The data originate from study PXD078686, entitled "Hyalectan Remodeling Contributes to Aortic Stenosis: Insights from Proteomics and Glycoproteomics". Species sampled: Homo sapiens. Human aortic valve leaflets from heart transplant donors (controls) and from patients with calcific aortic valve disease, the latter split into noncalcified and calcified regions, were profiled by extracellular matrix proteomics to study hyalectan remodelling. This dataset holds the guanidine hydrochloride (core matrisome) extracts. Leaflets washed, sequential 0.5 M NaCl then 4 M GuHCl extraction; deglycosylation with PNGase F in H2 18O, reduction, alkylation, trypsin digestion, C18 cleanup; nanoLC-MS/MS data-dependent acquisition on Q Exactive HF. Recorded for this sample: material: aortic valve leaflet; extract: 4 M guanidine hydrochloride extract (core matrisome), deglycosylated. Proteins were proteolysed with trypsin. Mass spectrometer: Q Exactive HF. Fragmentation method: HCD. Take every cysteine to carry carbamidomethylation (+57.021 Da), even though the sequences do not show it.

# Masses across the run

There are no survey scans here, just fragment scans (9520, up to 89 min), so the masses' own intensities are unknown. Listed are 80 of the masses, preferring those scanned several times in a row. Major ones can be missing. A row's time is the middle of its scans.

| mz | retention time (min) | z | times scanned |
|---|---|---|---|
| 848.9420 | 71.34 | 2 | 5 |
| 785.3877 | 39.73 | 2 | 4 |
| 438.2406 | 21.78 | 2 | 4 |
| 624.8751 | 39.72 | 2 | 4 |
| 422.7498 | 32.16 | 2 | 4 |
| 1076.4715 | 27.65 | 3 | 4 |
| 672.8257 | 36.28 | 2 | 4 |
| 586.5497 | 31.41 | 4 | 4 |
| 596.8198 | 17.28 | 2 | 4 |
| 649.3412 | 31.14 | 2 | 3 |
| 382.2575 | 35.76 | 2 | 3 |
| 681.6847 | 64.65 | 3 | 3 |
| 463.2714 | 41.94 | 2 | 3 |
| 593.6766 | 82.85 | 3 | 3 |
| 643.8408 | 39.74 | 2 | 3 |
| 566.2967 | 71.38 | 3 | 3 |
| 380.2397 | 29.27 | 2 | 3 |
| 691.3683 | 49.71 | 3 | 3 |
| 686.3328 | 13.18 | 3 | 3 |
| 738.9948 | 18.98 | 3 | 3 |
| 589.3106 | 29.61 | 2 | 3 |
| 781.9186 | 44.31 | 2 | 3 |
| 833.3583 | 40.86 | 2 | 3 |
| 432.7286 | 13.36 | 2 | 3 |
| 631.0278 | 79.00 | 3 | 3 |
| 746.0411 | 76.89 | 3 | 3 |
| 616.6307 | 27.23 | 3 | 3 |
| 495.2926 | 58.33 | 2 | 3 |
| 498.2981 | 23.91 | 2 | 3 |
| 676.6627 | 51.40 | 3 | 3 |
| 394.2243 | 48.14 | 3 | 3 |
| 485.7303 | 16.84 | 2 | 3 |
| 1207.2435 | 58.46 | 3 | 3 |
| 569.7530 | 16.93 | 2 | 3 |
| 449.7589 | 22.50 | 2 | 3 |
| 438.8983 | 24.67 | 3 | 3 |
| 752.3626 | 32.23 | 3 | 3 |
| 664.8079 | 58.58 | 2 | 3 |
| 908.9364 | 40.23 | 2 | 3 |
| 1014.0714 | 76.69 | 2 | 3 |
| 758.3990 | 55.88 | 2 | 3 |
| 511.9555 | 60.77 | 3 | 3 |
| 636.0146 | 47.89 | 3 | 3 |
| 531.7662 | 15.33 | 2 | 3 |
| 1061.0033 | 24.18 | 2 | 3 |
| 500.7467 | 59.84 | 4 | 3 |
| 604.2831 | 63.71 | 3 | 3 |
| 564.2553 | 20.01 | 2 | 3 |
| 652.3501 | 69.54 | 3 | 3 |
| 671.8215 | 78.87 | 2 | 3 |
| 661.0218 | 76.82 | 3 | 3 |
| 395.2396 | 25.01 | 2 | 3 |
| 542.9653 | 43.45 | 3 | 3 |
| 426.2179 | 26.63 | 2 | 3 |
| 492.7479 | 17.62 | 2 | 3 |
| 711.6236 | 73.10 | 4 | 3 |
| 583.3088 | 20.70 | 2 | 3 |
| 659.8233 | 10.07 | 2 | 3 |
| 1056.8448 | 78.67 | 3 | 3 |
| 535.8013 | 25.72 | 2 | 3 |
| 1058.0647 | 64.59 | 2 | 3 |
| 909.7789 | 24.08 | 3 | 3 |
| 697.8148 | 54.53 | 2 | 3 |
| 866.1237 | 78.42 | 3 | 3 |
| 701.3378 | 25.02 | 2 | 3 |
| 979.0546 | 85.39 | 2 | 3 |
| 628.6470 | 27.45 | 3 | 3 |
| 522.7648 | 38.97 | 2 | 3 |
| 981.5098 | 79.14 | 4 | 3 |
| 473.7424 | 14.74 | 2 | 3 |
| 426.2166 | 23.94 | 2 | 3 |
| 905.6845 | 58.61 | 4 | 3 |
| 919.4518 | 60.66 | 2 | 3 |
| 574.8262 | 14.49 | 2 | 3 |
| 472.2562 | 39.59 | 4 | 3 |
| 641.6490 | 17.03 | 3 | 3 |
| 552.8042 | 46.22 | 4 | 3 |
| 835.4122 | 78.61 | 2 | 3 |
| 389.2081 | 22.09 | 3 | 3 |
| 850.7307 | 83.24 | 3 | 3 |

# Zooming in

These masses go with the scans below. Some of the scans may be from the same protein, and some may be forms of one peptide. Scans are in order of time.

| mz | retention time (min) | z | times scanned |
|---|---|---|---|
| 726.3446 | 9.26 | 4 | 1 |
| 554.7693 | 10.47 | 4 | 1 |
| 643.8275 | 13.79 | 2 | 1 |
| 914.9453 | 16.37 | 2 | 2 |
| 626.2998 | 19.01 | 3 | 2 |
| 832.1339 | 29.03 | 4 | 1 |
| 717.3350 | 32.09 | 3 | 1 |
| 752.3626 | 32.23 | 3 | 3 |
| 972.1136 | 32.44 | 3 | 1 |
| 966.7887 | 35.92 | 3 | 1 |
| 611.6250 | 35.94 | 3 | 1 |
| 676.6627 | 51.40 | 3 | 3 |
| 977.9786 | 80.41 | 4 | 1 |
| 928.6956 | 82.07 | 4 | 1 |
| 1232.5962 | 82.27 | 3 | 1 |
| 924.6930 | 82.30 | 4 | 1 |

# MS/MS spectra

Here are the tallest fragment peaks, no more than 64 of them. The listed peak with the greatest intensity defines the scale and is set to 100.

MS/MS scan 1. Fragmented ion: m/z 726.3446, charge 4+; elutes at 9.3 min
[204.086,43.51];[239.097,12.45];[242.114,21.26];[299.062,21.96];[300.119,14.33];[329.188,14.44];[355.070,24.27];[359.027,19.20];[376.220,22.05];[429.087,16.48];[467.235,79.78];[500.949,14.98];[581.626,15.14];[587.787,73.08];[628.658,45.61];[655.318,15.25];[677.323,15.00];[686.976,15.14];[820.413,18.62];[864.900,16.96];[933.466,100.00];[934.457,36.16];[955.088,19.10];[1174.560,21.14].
Plausible peptides:
#1 GPSGPQGPGGPP[Oxidation]GPKGNSGEP[Oxidation]GAP[Oxidation]GSKGDTGAK 0.20
#2 GPSGPQGP[Oxidation]GGPPGPKGNSGEP[Oxidation]GAP[Oxidation]GSKGDTGAK 0.15
Protein: Collagen alpha-1(I) chain (COL1A1, P02452), if the peptide is right
Identified fragments for the leading candidate: 376.22 is y(4); 820.41 is y(9); 933.47 is y(10); 467.24 is y(10)^2+; 1174.56 is y(13); 587.79 is y(13)^2+; 242.11 is b(3); 864.90 is b(20)^2+; 300.12 is internal GEP[Oxidation]

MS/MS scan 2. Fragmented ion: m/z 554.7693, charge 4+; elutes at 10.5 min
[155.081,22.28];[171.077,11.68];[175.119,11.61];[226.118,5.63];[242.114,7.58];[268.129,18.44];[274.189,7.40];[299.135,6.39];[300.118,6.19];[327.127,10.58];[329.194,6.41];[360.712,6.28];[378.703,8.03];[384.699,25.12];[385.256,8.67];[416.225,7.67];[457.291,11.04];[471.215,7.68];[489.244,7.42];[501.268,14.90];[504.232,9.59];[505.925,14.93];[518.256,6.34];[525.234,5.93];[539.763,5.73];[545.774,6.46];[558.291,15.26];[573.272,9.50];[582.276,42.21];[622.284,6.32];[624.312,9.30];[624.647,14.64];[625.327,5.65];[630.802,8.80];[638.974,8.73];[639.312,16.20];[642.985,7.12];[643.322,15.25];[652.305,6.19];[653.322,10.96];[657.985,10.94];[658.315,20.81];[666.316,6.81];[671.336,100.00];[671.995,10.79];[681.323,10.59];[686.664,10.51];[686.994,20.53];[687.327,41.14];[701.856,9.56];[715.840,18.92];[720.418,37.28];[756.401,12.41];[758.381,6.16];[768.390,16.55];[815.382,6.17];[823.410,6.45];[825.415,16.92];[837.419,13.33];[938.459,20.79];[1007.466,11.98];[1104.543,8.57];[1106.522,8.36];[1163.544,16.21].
Plausible peptides:
#1 GETGPAGRP[Oxidation]GEVGPP[Oxidation]GPP[Oxidation]GPAGEK 0.30
Protein: Collagen alpha-1(I) chain (COL1A1, P02452), if the peptide is right
Identified fragments: 501.27 is y(5); 558.29 is y(6); 671.34 is y(7); 768.39 is y(8); 384.70 is y(8)^2+; 825.42 is y(9); 938.46 is y(10); 518.26 is y(11)^2+; 624.65 is y(20)^3+; 653.32 is y(7)-H2O; 327.13 is b(4)-H2O; 504.23 is b(11)-H2O^2+; 1106.52 is b(12)-H2O; 1163.54 is b(13)-H2O; 582.28 is b(13)-H2O^2+; 630.80 is b(14)-H2O^2+; 687.33 is b(15)-H2O^2+; 715.84 is b(16)-H2O^2+; 155.08 is internal GP; 171.08 is internal P[Oxidation]G; 226.12 is internal GPA; 268.13 is internal GPP[Oxidation]; 300.12 is internal P[Oxidation]GE; 525.23 is internal P[Oxidation]GPAGE

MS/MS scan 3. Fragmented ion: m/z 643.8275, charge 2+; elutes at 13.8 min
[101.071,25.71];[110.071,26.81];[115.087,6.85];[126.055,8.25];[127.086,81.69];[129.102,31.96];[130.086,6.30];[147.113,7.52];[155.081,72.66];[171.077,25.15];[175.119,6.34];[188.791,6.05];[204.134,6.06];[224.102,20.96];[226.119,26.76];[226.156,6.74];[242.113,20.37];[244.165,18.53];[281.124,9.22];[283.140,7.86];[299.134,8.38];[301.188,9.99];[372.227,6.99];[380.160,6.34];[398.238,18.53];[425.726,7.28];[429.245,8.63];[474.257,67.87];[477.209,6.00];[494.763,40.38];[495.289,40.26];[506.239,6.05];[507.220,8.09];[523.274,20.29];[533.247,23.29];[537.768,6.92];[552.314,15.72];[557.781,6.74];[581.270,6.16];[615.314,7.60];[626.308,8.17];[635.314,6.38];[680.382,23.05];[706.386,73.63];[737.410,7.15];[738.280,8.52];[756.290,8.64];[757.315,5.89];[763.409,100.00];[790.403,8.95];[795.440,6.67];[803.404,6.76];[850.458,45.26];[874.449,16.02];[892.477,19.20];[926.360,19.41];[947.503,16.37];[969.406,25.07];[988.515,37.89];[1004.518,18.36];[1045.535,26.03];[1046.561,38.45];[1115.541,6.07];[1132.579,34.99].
Plausible peptides:
#1 GPSGPQGPGGPPGPK 0.99
Protein: Collagen alpha-1(I) chain (COL1A1, P02452)
Identified fragments: 147.11 is y(1); 244.17 is y(2); 301.19 is y(3); 398.24 is y(4); 495.29 is y(5); 552.31 is y(6); 706.39 is y(8); 763.41 is y(9); 988.52 is y(11); 494.76 is y(11)^2+; 1045.54 is y(12); 523.27 is y(12)^2+; 1132.58 is y(13); 615.31 is y(14)^2+; 155.08 is b(2); 242.11 is b(3); 299.13 is b(4); 581.27 is b(7); 129.10 is y(1)-H2O; 130.09 is y(1)-NH3; 226.16 is y(2)-H2O; 874.45 is y(10)-NH3; 1115.54 is y(13)-NH3; 557.78 is y(13)-H2O^2+; 224.10 is b(3)-H2O; 281.12 is b(4)-H2O; 506.24 is b(6)-H2O; 507.22 is b(6)-NH3; 127.09 is a(2); 635.31 is precursor-NH3^2+; 226.12 is internal PQ; 283.14 is internal GPQ; 101.07 is Q immonium

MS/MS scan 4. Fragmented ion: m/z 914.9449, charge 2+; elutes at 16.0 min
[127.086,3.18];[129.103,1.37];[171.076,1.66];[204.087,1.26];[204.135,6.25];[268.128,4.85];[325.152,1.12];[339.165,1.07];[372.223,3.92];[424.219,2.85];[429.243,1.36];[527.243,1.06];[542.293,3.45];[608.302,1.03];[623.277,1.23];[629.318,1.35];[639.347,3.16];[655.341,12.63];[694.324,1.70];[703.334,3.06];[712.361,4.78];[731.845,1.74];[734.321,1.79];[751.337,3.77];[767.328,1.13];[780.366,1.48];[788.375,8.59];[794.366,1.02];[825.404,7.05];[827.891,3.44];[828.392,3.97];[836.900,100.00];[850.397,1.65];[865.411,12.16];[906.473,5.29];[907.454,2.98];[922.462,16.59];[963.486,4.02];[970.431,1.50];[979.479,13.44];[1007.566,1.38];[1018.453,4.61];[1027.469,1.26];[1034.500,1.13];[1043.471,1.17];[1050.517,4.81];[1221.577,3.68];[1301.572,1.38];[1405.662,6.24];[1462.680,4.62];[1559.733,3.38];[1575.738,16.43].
Plausible peptides:
#1 VGPP[Oxidation]GPSGNAGPP[Oxidation]GP[Oxidation]P[Oxidation]GPAGK 0.75
Protein: Collagen alpha-1(I) chain (COL1A1, P02452), if the peptide is right
Identified fragments: 204.14 is y(2); 372.22 is y(4); 429.24 is y(5); 542.29 is y(6); 655.34 is y(7); 712.36 is y(8); 825.40 is y(9); 922.46 is y(10); 979.48 is y(11); 1050.52 is y(12); 1221.58 is y(14); 1405.66 is y(16); 703.33 is y(16)^2+; 1462.68 is y(17); 731.85 is y(17)^2+; 1575.74 is y(18); 788.38 is y(18)^2+; 836.90 is y(19)^2+; 865.41 is y(20)^2+; 424.22 is b(5); 608.30 is b(7); 850.40 is b(10); 694.32 is y(16)-H2O^2+; 827.89 is y(19)-H2O^2+; 828.39 is y(19)-NH3^2+; 129.10 is a(2); 171.08 is internal P[Oxidation]G; 268.13 is internal GPP[Oxidation]; 325.15 is internal GPP[Oxidation]G; 339.17 is internal AGPP[Oxidation]

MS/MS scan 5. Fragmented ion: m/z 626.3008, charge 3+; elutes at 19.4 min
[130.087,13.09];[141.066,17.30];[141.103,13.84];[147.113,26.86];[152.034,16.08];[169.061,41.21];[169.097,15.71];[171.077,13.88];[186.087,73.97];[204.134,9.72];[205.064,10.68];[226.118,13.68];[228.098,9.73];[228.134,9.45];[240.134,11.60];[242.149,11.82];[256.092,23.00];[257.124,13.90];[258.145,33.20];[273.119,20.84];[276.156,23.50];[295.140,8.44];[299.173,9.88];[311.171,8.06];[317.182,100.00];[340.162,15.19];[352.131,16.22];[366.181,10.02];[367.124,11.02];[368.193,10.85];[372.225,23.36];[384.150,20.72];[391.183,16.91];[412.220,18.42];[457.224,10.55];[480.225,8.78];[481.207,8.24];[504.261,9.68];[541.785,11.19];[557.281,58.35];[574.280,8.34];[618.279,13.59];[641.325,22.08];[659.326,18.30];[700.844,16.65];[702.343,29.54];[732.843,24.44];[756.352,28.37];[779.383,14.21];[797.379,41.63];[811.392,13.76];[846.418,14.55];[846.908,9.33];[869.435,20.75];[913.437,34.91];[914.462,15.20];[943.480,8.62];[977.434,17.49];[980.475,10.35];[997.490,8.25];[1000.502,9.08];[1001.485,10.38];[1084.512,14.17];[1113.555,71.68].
Plausible peptides:
#1 GQAGVM[Oxidation]GFP[Oxidation]GP[Oxidation]KGAAGEP[Oxidation]GK 0.75
Protein: Collagen alpha-1(I) chain (COL1A1, P02452), if the peptide is right
Identified fragments: 147.11 is y(1); 204.13 is y(2); 317.18 is y(3); 574.28 is y(6); 702.34 is y(8); 943.48 is y(10); 1000.50 is y(11); 1113.56 is y(12); 557.28 is y(12)^2+; 659.33 is y(14)^2+; 732.84 is y(15)^2+; 186.09 is b(2); 257.12 is b(3); 130.09 is y(1)-NH3; 299.17 is y(3)-H2O; 700.84 is y(15)-CH4SO^2+; 169.06 is b(2)-NH3; 171.08 is internal P[Oxidation]G; 205.06 is internal M[Oxidation]G; 228.13 is internal AGV; 242.15 is internal P[Oxidation]K; 352.13 is internal M[Oxidation]GF; 412.22 is internal P[Oxidation]GP[Oxidation]K

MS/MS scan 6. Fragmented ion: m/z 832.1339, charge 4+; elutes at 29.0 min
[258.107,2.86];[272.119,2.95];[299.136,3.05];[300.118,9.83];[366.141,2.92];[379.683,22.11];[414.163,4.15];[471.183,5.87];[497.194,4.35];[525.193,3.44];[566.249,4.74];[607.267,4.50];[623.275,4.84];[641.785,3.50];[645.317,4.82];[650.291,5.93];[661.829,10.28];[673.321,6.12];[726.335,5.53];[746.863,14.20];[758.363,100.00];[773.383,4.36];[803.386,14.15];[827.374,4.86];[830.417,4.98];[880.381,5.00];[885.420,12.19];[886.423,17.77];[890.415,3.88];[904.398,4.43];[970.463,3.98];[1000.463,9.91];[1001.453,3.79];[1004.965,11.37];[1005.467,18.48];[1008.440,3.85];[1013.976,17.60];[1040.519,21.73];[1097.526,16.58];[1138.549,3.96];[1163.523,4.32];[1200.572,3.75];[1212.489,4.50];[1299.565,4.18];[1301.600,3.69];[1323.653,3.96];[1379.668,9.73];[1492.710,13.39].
Plausible peptides:
#1 GFSGLDGAKGDAGPAGPKGEP[Oxidation]GSP[Oxidation]GENGAP[Oxidation]GQMGPR 0.35
Protein: Collagen alpha-1(I) chain (COL1A1, P02452), if the peptide is right
Identified fragments: 645.32 is y(6); 758.36 is y(7); 379.68 is y(7)^2+; 886.42 is y(9); 1000.46 is y(10); 1299.57 is y(13); 650.29 is y(13)^2+; 1005.47 is b(11); 1301.60 is b(15); 885.42 is b(20)^2+; 970.46 is b(22)^2+; 1013.98 is b(23)^2+; 1163.52 is b(26)^2+; 641.79 is y(13)-NH3^2+; 607.27 is b(14)-NH3^2+; 1004.97 is b(23)-H2O^2+; 258.11 is internal P[Oxidation]GS; 299.14 is internal P[Oxidation]GQ; 300.12 is internal GEP[Oxidation]; 414.16 is internal P[Oxidation]GEN; 471.18 is internal P[Oxidation]GENG

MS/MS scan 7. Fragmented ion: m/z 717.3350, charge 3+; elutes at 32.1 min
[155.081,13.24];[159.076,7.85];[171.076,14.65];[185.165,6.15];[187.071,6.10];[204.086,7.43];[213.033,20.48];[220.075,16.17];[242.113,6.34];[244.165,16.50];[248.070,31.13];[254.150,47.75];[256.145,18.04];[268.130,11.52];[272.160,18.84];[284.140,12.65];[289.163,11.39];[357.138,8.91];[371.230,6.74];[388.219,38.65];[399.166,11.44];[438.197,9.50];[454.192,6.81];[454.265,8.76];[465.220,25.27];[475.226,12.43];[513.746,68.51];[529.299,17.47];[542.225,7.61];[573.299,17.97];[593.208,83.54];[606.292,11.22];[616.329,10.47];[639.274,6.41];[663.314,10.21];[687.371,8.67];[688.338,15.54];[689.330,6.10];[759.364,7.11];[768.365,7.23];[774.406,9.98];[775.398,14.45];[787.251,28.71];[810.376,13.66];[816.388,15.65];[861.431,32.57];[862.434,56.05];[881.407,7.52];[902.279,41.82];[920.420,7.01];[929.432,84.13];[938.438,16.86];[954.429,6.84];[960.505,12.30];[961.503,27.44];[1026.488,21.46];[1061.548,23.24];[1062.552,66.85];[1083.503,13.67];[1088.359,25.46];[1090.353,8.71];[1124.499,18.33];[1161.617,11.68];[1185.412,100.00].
Plausible peptides:
#1 GEP[Oxidation]GPP[Oxidation]GPAGFAGPP[Oxidation]GADGQP[Oxidation]GAK 0.35
Protein: Collagen alpha-1(I) chain (COL1A1, P02452), if the peptide is right
Identified fragments: 388.22 is y(4); 573.30 is y(6); 759.36 is y(8); 816.39 is y(9); 929.43 is y(10); 465.22 is y(10)^2+; 1026.49 is y(11); 513.75 is y(11)^2+; 1083.50 is y(12); 187.07 is b(2); 357.14 is b(4); 454.19 is b(5); 1124.50 is b(13); 159.08 is a(2); 242.11 is internal P[Oxidation]GA; 268.13 is internal P[Oxidation]GP; 438.20 is internal P[Oxidation]GPP[Oxidation]G

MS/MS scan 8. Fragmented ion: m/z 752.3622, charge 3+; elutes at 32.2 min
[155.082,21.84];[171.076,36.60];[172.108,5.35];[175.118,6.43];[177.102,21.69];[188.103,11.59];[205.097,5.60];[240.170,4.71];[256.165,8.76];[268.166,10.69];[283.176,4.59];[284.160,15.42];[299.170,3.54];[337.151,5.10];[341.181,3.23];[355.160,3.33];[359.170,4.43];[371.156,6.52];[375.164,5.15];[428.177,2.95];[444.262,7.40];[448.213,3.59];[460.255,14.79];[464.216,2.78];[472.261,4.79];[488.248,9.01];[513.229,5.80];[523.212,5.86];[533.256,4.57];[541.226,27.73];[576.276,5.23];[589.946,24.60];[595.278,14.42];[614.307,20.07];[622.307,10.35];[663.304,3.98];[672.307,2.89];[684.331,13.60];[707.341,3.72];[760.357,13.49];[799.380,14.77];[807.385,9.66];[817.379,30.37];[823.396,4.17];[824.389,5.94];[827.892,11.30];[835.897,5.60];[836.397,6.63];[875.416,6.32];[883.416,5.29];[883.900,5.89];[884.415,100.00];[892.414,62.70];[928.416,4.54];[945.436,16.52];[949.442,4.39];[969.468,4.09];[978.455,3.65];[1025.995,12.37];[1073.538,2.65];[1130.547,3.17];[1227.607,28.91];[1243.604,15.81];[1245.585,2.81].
Plausible peptides:
#1 GFP[Oxidation]GLP[Oxidation]GPSGEPGKQGPSGASGER 0.75
Protein: Collagen alpha-1(I) chain (COL1A1, P02452), if the peptide is right
Identified fragments: 175.12 is y(1); 448.21 is y(4); 576.28 is y(6); 663.30 is y(7); 760.36 is y(8); 817.38 is y(9); 945.44 is y(10); 1073.54 is y(11); 1130.55 is y(12); 1227.61 is y(13); 614.31 is y(13)^2+; 707.34 is y(15)^2+; 799.38 is y(17)^2+; 827.89 is y(18)^2+; 884.42 is y(19)^2+; 969.47 is y(21)^2+; 1026.00 is y(22)^2+; 684.33 is y(22)^3+; 205.10 is b(2); 375.16 is b(4); 488.25 is b(5); 928.42 is y(10)-NH3; 464.22 is y(10)-H2O^2+; 875.42 is y(19)-H2O^2+; 824.39 is b(9)-H2O; 177.10 is a(2); 460.26 is a(5); 155.08 is internal GP; 171.08 is internal P[Oxidation]G; 283.18 is internal PGK; 284.16 is internal P[Oxidation]GL; 341.18 is internal GLP[Oxidation]G; 355.16 is internal P[Oxidation]GPS; 371.16 is internal PSGE; 541.23 is internal P[Oxidation]GPSGE

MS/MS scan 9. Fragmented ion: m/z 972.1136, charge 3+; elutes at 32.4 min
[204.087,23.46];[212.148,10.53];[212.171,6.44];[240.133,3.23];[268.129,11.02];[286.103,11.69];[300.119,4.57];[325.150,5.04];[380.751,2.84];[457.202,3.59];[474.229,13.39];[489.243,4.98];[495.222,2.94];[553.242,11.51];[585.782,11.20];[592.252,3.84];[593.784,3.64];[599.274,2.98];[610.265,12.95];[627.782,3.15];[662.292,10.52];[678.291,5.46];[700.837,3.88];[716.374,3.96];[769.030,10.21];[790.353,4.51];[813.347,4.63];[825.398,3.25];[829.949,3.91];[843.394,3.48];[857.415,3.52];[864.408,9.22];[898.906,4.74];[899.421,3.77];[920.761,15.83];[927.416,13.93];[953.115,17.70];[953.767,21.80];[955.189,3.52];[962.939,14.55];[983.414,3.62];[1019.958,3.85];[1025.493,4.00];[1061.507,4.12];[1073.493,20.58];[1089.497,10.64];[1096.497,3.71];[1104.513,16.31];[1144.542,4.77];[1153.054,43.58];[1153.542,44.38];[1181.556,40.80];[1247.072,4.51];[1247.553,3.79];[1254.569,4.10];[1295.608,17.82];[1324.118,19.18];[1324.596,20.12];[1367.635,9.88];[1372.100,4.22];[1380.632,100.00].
Plausible peptides:
#1 GPP[Oxidation]GPMGPP[Oxidation]GLAGPP[Oxidation]GESGREGAPGAEGSP[Oxidation]GR 0.35
Protein: Collagen alpha-1(I) chain (COL1A1, P02452), if the peptide is right
Identified fragments: 489.24 is y(5); 843.39 is y(9); 700.84 is y(15)^2+; 898.91 is y(19)^2+; 927.42 is y(20)^2+; 962.94 is y(21)^2+; 1104.51 is y(24)^2+; 1153.05 is y(25)^2+; 1181.56 is y(26)^2+; 1247.07 is y(27)^2+; 1295.61 is y(28)^2+; 1324.12 is y(29)^2+; 1380.63 is y(30)^2+; 920.76 is y(30)^3+; 953.12 is y(31)^3+; 268.13 is b(3); 325.15 is b(4); 553.24 is b(6); 610.27 is b(7); 1061.51 is b(12); 1144.54 is y(25)-NH3^2+; 1372.10 is y(30)-NH3^2+; 592.25 is b(7)-H2O; 1367.64 is b(16)-H2O; 899.42 is b(20)-NH3^2+; 240.13 is a(3); 300.12 is internal P[Oxidation]GE

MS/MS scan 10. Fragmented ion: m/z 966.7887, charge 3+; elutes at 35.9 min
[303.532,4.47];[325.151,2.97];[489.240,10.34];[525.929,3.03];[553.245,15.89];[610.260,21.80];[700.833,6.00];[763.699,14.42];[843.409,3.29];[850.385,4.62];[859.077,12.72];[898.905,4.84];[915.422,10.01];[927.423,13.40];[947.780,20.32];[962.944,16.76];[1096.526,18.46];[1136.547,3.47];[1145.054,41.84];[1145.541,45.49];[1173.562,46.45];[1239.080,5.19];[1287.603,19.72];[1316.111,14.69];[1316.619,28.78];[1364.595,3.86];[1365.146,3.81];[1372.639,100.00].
Plausible peptides:
#1 GPP[Oxidation]GPMGPPGLAGPP[Oxidation]GESGREGAPGAEGSP[Oxidation]GR 0.35
Protein: Collagen alpha-1(I) chain (COL1A1, P02452), if the peptide is right
Identified fragments: 489.24 is y(5); 843.41 is y(9); 700.83 is y(15)^2+; 850.39 is y(18)^2+; 898.91 is y(19)^2+; 927.42 is y(20)^2+; 962.94 is y(21)^2+; 1096.53 is y(24)^2+; 1145.05 is y(25)^2+; 1173.56 is y(26)^2+; 1239.08 is y(27)^2+; 1287.60 is y(28)^2+; 1316.11 is y(29)^2+; 1372.64 is y(30)^2+; 915.42 is y(30)^3+; 947.78 is y(31)^3+; 325.15 is b(4); 553.25 is b(6); 610.26 is b(7); 1136.55 is y(25)-NH3^2+; 1316.62 is y(29)^2+ M+1

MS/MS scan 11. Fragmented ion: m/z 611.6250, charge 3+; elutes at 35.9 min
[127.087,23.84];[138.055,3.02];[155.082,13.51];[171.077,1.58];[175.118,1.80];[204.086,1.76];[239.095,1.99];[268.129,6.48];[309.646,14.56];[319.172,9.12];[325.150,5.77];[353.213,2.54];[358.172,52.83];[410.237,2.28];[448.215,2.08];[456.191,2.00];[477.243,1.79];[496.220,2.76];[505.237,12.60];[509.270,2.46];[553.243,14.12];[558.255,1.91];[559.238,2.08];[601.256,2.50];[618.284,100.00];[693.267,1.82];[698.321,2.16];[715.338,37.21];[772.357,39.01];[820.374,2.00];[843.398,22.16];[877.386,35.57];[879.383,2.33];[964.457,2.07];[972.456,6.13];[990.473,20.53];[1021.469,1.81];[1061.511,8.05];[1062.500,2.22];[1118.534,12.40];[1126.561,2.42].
Plausible peptides:
#1 GPP[Oxidation]GPMGPP[Oxidation]GLAGPP[Oxidation]GESGR 0.70
Protein: Collagen alpha-1(I) chain (COL1A1, P02452), if the peptide is right
Identified fragments: 175.12 is y(1); 319.17 is y(3); 448.22 is y(4); 505.24 is y(5); 618.28 is y(6); 309.65 is y(6)^2+; 715.34 is y(7); 358.17 is y(7)^2+; 772.36 is y(8); 843.40 is y(9); 1126.56 is y(12); 155.08 is b(2); 268.13 is b(3); 325.15 is b(4); 553.24 is b(6); 820.37 is b(9); 877.39 is b(10); 990.47 is b(11); 1061.51 is b(12); 1118.53 is b(13); 601.26 is y(6)-NH3; 972.46 is b(11)-H2O; 127.09 is a(2); 171.08 is internal P[Oxidation]G; 456.19 is internal P[Oxidation]GPMG; 496.22 is internal PP[Oxidation]GPM; 509.27 is internal PP[Oxidation]GLAG

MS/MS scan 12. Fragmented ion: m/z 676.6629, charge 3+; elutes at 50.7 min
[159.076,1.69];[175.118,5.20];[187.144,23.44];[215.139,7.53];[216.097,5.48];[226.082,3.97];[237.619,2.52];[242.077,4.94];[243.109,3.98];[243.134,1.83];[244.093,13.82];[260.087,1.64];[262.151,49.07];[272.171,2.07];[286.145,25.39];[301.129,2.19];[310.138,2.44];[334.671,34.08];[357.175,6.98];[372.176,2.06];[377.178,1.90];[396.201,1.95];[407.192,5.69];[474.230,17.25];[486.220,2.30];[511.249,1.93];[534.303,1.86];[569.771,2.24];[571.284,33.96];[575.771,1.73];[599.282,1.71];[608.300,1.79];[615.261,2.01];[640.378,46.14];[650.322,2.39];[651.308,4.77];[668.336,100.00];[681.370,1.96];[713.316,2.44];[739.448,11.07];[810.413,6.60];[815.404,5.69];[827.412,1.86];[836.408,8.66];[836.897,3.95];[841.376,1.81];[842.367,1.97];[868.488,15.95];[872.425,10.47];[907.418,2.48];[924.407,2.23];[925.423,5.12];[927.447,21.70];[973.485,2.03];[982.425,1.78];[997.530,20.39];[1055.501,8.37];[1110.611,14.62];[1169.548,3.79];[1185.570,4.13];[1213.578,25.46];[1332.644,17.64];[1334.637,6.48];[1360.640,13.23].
Plausible peptides: no reliable match

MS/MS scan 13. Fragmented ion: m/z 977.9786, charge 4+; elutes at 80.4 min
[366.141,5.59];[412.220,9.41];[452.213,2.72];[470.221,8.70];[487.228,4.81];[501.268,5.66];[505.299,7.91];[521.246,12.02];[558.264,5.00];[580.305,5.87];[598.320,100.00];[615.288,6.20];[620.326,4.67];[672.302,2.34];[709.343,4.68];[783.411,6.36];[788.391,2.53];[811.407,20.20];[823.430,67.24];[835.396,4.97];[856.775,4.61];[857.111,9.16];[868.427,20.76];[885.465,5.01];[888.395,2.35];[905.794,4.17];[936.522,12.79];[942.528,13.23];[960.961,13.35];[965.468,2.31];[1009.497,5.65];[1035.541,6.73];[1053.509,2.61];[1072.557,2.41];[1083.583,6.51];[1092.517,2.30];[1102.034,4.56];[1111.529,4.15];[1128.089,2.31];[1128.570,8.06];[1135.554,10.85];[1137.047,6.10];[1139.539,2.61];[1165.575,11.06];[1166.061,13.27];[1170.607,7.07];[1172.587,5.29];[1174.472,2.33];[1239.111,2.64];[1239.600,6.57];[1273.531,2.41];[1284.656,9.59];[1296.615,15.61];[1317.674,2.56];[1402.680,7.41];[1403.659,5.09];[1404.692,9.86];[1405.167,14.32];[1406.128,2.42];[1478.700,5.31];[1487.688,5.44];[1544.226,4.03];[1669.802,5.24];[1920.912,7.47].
Plausible peptides:
#1 GRTGDAGPVGPP[Oxidation]GPP[Oxidation]GP[Oxidation]PGPPGPPSAGFDFSFLPQPPQEK 0.30
#2 GRTGDAGPVGPP[Oxidation]GP[Oxidation]PGPP[Oxidation]GPPGPPSAGFDFSFLPQPPQEK 0.30
Protein: Collagen alpha-1(I) chain (COL1A1, P02452), if the peptide is right
Identified fragments for the leading candidate: 501.27 is y(4); 598.32 is y(5); 823.43 is y(7); 412.22 is y(7)^2+; 936.52 is y(8); 1083.58 is y(9); 1170.61 is y(10); 1317.67 is y(11); 487.23 is b(5); 558.26 is b(6); 615.29 is b(7); 811.41 is b(9); 868.43 is b(10); 965.47 is b(11); 1135.55 is b(13); 1402.68 is b(16); 1669.80 is b(19); 835.40 is b(19)^2+; 1920.91 is b(22); 960.96 is b(22)^2+; 1009.50 is b(23)^2+; 1137.05 is b(26)^2+; 1165.58 is b(27)^2+; 1239.11 is b(28)^2+; 1296.62 is b(29)^2+; 580.31 is y(5)-H2O; 709.34 is y(6)-NH3; 1111.53 is y(21)-H2O^2+; 1092.52 is b(25)-H2O^2+; 1405.17 is b(31)-NH3^2+; 1478.70 is b(32)-NH3^2+; 783.41 is a(9); 452.21 is internal PPQE

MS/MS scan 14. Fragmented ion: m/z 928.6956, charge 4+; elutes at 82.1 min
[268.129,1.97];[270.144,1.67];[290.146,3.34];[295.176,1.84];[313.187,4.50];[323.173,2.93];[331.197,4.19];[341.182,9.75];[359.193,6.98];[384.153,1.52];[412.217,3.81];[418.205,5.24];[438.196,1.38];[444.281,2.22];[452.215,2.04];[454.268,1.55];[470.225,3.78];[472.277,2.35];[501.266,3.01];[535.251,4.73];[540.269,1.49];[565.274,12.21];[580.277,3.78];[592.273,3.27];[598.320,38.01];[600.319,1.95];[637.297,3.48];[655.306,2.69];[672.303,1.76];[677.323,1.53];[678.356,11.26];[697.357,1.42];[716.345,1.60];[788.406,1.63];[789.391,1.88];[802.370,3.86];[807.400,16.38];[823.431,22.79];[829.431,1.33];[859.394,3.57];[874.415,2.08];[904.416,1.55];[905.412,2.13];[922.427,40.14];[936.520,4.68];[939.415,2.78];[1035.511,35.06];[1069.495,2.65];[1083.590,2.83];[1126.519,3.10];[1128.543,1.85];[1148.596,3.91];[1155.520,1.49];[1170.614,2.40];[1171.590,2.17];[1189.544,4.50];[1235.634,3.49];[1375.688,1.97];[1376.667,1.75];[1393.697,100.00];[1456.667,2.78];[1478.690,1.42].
Plausible peptides:
#1 TGDAGPVGPP[Oxidation]GPP[Oxidation]GP[Oxidation]PGP[Oxidation]PGPPSAGFDFSFLPQPPQEK 0.10
#2 TGDAGPVGP[Oxidation]PGPP[Oxidation]GPP[Oxidation]GP[Oxidation]PGPPSAGFDFSFLPQPPQEK 0.10
#3 TGDAGPVGP[Oxidation]PGPP[Oxidation]GP[Oxidation]PGPP[Oxidation]GPPSAGFDFSFLPQPPQEK 0.10
Protein: Collagen alpha-1(I) chain (COL1A1, P02452), if the peptide is right
Identified fragments for the leading candidate: 501.27 is y(4); 598.32 is y(5); 823.43 is y(7); 412.22 is y(7)^2+; 936.52 is y(8); 1083.59 is y(9); 1170.61 is y(10); 1128.54 is y(21)^2+; 655.31 is b(8); 922.43 is b(11); 1189.54 is b(14); 1456.67 is b(17); 384.15 is b(5)-H2O; 580.28 is b(7)-H2O; 637.30 is b(8)-H2O; 904.42 is b(11)-H2O; 268.13 is internal GPP[Oxidation]; 323.17 is internal PQP; 438.20 is internal P[Oxidation]GPP[Oxidation]G; 452.22 is internal PPQE; 535.25 is internal PP[Oxidation]GPP[Oxidation]G; 677.32 is internal PQPPQE

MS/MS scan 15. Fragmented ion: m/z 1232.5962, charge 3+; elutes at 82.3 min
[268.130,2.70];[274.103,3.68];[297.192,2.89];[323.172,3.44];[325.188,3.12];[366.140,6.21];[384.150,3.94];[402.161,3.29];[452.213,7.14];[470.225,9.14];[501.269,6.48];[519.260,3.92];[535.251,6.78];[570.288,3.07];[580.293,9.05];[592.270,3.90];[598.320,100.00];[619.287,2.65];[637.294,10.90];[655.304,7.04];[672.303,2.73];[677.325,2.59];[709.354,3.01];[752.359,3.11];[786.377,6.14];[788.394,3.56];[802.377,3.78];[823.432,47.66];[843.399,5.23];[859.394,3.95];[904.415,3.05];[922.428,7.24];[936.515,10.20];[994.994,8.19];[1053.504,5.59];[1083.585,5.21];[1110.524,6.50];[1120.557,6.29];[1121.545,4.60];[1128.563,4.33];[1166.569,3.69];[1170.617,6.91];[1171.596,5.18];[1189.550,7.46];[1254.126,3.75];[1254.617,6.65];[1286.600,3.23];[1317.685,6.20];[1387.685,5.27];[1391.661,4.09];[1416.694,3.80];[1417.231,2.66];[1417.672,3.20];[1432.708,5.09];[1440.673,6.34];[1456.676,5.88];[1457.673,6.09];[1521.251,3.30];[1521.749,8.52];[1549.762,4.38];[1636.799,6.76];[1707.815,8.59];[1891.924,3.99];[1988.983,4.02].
Plausible peptides:
#1 TGDAGPVGPP[Oxidation]GPP[Oxidation]GPP[Oxidation]GPPGPPSAGFDFSFLPQPPQEK 0.55
#2 TGDAGPVGPP[Oxidation]GPP[Oxidation]GPPGPP[Oxidation]GPPSAGFDFSFLPQPPQEK 0.15
Protein: Collagen alpha-1(I) chain (COL1A1, P02452), if the peptide is right
Identified fragments for the leading candidate: 501.27 is y(4); 598.32 is y(5); 823.43 is y(7); 936.52 is y(8); 1083.59 is y(9); 1170.62 is y(10); 1317.69 is y(11); 1432.71 is y(12); 1636.80 is y(14); 1891.92 is y(17); 1988.98 is y(18); 994.99 is y(18)^2+; 1120.56 is y(21)^2+; 1254.13 is y(24)^2+; 1387.69 is y(27)^2+; 1521.25 is y(30)^2+; 1549.76 is y(31)^2+; 274.10 is b(3); 402.16 is b(5); 655.30 is b(8); 752.36 is b(9); 922.43 is b(11); 1189.55 is b(14); 1286.60 is b(15); 1456.68 is b(17); 1707.82 is b(20); 709.35 is y(6)-NH3; 384.15 is b(5)-H2O; 637.29 is b(8)-H2O; 904.42 is b(11)-H2O; 268.13 is internal GPP[Oxidation]; 323.17 is internal PQP; 325.19 is internal AGPV; 452.21 is internal PPQE; 519.26 is internal PP[Oxidation]GPPG; 535.25 is internal PP[Oxidation]GPP[Oxidation]G; 677.33 is internal PQPPQE; 1254.62 is y(24)^2+ M+1; 1457.67 is b(17) M+1; 1521.75 is y(30)^2+ M+1

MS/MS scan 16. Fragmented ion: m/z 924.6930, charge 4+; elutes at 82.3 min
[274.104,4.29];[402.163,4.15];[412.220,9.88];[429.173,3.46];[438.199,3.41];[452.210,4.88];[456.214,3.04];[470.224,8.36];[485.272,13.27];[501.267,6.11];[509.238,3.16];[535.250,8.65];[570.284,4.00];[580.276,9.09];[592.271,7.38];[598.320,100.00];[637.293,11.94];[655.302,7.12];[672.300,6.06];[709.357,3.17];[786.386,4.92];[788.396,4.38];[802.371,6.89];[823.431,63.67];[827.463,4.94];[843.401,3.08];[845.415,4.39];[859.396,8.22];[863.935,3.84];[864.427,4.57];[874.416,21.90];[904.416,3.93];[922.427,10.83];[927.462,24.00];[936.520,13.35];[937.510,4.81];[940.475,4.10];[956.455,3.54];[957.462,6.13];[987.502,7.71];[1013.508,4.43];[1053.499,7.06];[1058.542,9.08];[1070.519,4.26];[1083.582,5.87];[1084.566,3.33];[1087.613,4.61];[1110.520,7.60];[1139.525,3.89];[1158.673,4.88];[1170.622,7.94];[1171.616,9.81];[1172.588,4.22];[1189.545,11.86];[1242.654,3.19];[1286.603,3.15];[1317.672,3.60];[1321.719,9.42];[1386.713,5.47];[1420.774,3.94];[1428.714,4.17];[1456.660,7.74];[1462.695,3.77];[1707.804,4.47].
Plausible peptides:
#1 TGDAGPVGPP[Oxidation]GPP[Oxidation]GPP[Oxidation]GPPGPPSAGFDFSFLPQPPQEK 0.35
Protein: Collagen alpha-1(I) chain (COL1A1, P02452), if the peptide is right
Identified fragments: 501.27 is y(4); 598.32 is y(5); 823.43 is y(7); 412.22 is y(7)^2+; 936.52 is y(8); 1083.58 is y(9); 1170.62 is y(10); 1317.67 is y(11); 274.10 is b(3); 402.16 is b(5); 655.30 is b(8); 922.43 is b(11); 1189.55 is b(14); 1286.60 is b(15); 1456.66 is b(17); 1707.80 is b(20); 709.36 is y(6)-NH3; 845.42 is y(15)-H2O^2+; 580.28 is b(7)-H2O; 637.29 is b(8)-H2O; 904.42 is b(11)-H2O; 438.20 is internal P[Oxidation]GPP[Oxidation]G; 535.25 is internal PP[Oxidation]GPP[Oxidation]G; 1171.62 is y(10) M+1

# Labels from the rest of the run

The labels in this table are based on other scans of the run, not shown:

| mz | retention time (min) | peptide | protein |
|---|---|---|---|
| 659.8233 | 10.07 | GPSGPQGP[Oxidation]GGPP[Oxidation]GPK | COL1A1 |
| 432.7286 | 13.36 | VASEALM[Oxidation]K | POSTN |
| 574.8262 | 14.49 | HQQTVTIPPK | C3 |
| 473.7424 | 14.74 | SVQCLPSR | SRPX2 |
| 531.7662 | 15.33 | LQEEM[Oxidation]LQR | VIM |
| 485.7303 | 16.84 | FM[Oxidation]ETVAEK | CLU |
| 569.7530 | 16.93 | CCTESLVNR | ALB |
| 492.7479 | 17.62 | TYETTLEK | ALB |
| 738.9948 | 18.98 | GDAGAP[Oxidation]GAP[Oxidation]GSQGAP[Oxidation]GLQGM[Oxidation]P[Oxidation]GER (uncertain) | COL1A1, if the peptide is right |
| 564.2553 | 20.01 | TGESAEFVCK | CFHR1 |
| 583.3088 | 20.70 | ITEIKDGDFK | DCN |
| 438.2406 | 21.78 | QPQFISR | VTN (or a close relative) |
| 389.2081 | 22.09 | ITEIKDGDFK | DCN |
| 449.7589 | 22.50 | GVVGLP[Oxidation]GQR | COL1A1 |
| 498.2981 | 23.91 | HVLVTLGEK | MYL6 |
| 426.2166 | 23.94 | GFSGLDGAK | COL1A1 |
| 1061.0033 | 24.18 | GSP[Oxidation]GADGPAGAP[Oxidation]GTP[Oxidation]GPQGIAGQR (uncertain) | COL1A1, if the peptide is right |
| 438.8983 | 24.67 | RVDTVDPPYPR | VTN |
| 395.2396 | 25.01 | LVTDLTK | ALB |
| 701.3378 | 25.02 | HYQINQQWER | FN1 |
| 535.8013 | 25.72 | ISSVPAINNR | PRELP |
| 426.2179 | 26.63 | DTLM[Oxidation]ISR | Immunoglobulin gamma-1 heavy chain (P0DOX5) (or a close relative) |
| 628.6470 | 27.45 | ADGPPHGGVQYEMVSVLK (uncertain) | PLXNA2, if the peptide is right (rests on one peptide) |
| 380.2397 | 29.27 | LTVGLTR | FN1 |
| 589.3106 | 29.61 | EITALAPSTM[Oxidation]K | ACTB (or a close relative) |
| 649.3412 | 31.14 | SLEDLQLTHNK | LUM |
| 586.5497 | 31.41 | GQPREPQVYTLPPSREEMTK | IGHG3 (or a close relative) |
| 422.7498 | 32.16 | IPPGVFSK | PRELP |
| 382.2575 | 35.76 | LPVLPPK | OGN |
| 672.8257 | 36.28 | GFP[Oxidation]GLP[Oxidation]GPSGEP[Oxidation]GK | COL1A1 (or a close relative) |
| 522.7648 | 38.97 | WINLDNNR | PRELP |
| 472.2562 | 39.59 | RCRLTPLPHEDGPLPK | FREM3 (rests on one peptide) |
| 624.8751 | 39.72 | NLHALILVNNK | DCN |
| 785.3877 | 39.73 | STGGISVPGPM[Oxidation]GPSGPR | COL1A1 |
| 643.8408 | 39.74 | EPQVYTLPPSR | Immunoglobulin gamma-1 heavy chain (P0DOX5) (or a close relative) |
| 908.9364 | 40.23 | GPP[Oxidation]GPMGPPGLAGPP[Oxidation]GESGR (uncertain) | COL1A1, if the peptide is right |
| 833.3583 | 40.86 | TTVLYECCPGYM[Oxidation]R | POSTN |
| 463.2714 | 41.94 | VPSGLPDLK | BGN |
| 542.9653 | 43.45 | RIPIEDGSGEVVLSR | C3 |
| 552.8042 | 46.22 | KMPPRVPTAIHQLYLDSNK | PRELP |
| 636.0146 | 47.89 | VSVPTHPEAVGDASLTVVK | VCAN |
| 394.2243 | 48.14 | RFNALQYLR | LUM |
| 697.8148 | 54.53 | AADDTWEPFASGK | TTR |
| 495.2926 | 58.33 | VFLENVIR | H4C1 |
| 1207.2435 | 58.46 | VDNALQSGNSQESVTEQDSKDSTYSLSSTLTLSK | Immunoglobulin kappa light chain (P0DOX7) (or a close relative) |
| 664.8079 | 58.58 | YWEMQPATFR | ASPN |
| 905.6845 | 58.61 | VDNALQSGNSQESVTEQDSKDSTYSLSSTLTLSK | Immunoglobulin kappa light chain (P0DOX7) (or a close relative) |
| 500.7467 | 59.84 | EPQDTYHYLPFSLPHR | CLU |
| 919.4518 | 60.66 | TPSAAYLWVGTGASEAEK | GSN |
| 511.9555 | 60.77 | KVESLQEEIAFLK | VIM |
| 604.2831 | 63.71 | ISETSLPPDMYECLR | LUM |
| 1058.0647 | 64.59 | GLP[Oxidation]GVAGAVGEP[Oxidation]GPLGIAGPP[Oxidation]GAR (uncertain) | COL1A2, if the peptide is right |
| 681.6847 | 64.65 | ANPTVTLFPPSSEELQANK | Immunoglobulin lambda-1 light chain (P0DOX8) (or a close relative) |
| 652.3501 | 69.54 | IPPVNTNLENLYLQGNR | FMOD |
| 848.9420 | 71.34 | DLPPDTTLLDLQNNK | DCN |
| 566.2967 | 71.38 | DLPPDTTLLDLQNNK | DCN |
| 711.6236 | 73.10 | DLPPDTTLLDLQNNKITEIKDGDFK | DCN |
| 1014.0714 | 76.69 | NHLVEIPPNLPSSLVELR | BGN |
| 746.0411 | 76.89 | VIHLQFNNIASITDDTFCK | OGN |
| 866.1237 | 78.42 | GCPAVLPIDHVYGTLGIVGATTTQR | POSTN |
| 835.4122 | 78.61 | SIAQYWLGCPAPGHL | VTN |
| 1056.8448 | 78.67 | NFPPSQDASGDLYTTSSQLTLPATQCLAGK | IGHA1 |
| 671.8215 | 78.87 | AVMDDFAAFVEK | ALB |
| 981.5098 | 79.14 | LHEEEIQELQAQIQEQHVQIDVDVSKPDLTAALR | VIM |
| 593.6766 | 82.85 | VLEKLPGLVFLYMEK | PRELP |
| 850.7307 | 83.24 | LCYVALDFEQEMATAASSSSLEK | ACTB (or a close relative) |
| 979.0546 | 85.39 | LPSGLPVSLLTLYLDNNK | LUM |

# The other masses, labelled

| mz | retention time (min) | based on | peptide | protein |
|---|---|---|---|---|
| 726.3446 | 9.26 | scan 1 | GPSGPQGPGGPP[Oxidation]GPKGNSGEP[Oxidation]GAP[Oxidation]GSKGDTGAK (only a guess) | COL1A1, if the peptide is right |
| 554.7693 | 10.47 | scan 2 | GETGPAGRP[Oxidation]GEVGPP[Oxidation]GPP[Oxidation]GPAGEK (only a guess) | COL1A1, if the peptide is right |
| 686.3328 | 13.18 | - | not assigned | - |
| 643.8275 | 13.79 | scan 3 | GPSGPQGPGGPPGPK | COL1A1 |
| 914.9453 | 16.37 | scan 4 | VGPP[Oxidation]GPSGNAGPP[Oxidation]GP[Oxidation]P[Oxidation]GPAGK (uncertain) | COL1A1, if the peptide is right |
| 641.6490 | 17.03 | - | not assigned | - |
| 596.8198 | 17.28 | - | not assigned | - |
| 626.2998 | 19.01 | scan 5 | GQAGVM[Oxidation]GFP[Oxidation]GP[Oxidation]KGAAGEP[Oxidation]GK (uncertain) | COL1A1, if the peptide is right |
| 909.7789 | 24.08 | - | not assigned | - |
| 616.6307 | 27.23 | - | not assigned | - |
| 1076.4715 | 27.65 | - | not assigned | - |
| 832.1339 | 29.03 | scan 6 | GFSGLDGAKGDAGPAGPKGEP[Oxidation]GSP[Oxidation]GENGAP[Oxidation]GQMGPR (only a guess) | COL1A1, if the peptide is right |
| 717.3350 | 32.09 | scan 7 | GEP[Oxidation]GPP[Oxidation]GPAGFAGPP[Oxidation]GADGQP[Oxidation]GAK (only a guess) | COL1A1, if the peptide is right |
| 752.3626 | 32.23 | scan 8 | GFP[Oxidation]GLP[Oxidation]GPSGEPGKQGPSGASGER (uncertain) | COL1A1, if the peptide is right |
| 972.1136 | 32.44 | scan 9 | GPP[Oxidation]GPMGPP[Oxidation]GLAGPP[Oxidation]GESGREGAPGAEGSP[Oxidation]GR (only a guess) | COL1A1, if the peptide is right |
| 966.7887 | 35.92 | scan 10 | GPP[Oxidation]GPMGPPGLAGPP[Oxidation]GESGREGAPGAEGSP[Oxidation]GR (only a guess) | COL1A1, if the peptide is right |
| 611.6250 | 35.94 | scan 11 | GPP[Oxidation]GPMGPP[Oxidation]GLAGPP[Oxidation]GESGR (uncertain) | COL1A1, if the peptide is right |
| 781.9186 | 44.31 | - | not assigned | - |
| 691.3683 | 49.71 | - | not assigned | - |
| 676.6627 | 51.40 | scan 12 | not assigned | - |
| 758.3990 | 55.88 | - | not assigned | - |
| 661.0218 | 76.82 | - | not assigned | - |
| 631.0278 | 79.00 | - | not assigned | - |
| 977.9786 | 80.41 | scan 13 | GRTGDAGPVGPP[Oxidation]GPP[Oxidation]GP[Oxidation]PGPPGPPSAGFDFSFLPQPPQEK (only a guess) | COL1A1, if the peptide is right |
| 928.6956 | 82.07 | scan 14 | TGDAGPVGPP[Oxidation]GPP[Oxidation]GP[Oxidation]PGP[Oxidation]PGPPSAGFDFSFLPQPPQEK (only a guess) | COL1A1, if the peptide is right |
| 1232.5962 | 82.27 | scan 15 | TGDAGPVGPP[Oxidation]GPP[Oxidation]GPP[Oxidation]GPPGPPSAGFDFSFLPQPPQEK (uncertain) | COL1A1, if the peptide is right |
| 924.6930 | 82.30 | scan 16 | TGDAGPVGPP[Oxidation]GPP[Oxidation]GPP[Oxidation]GPPGPPSAGFDFSFLPQPPQEK (only a guess) | COL1A1, if the peptide is right |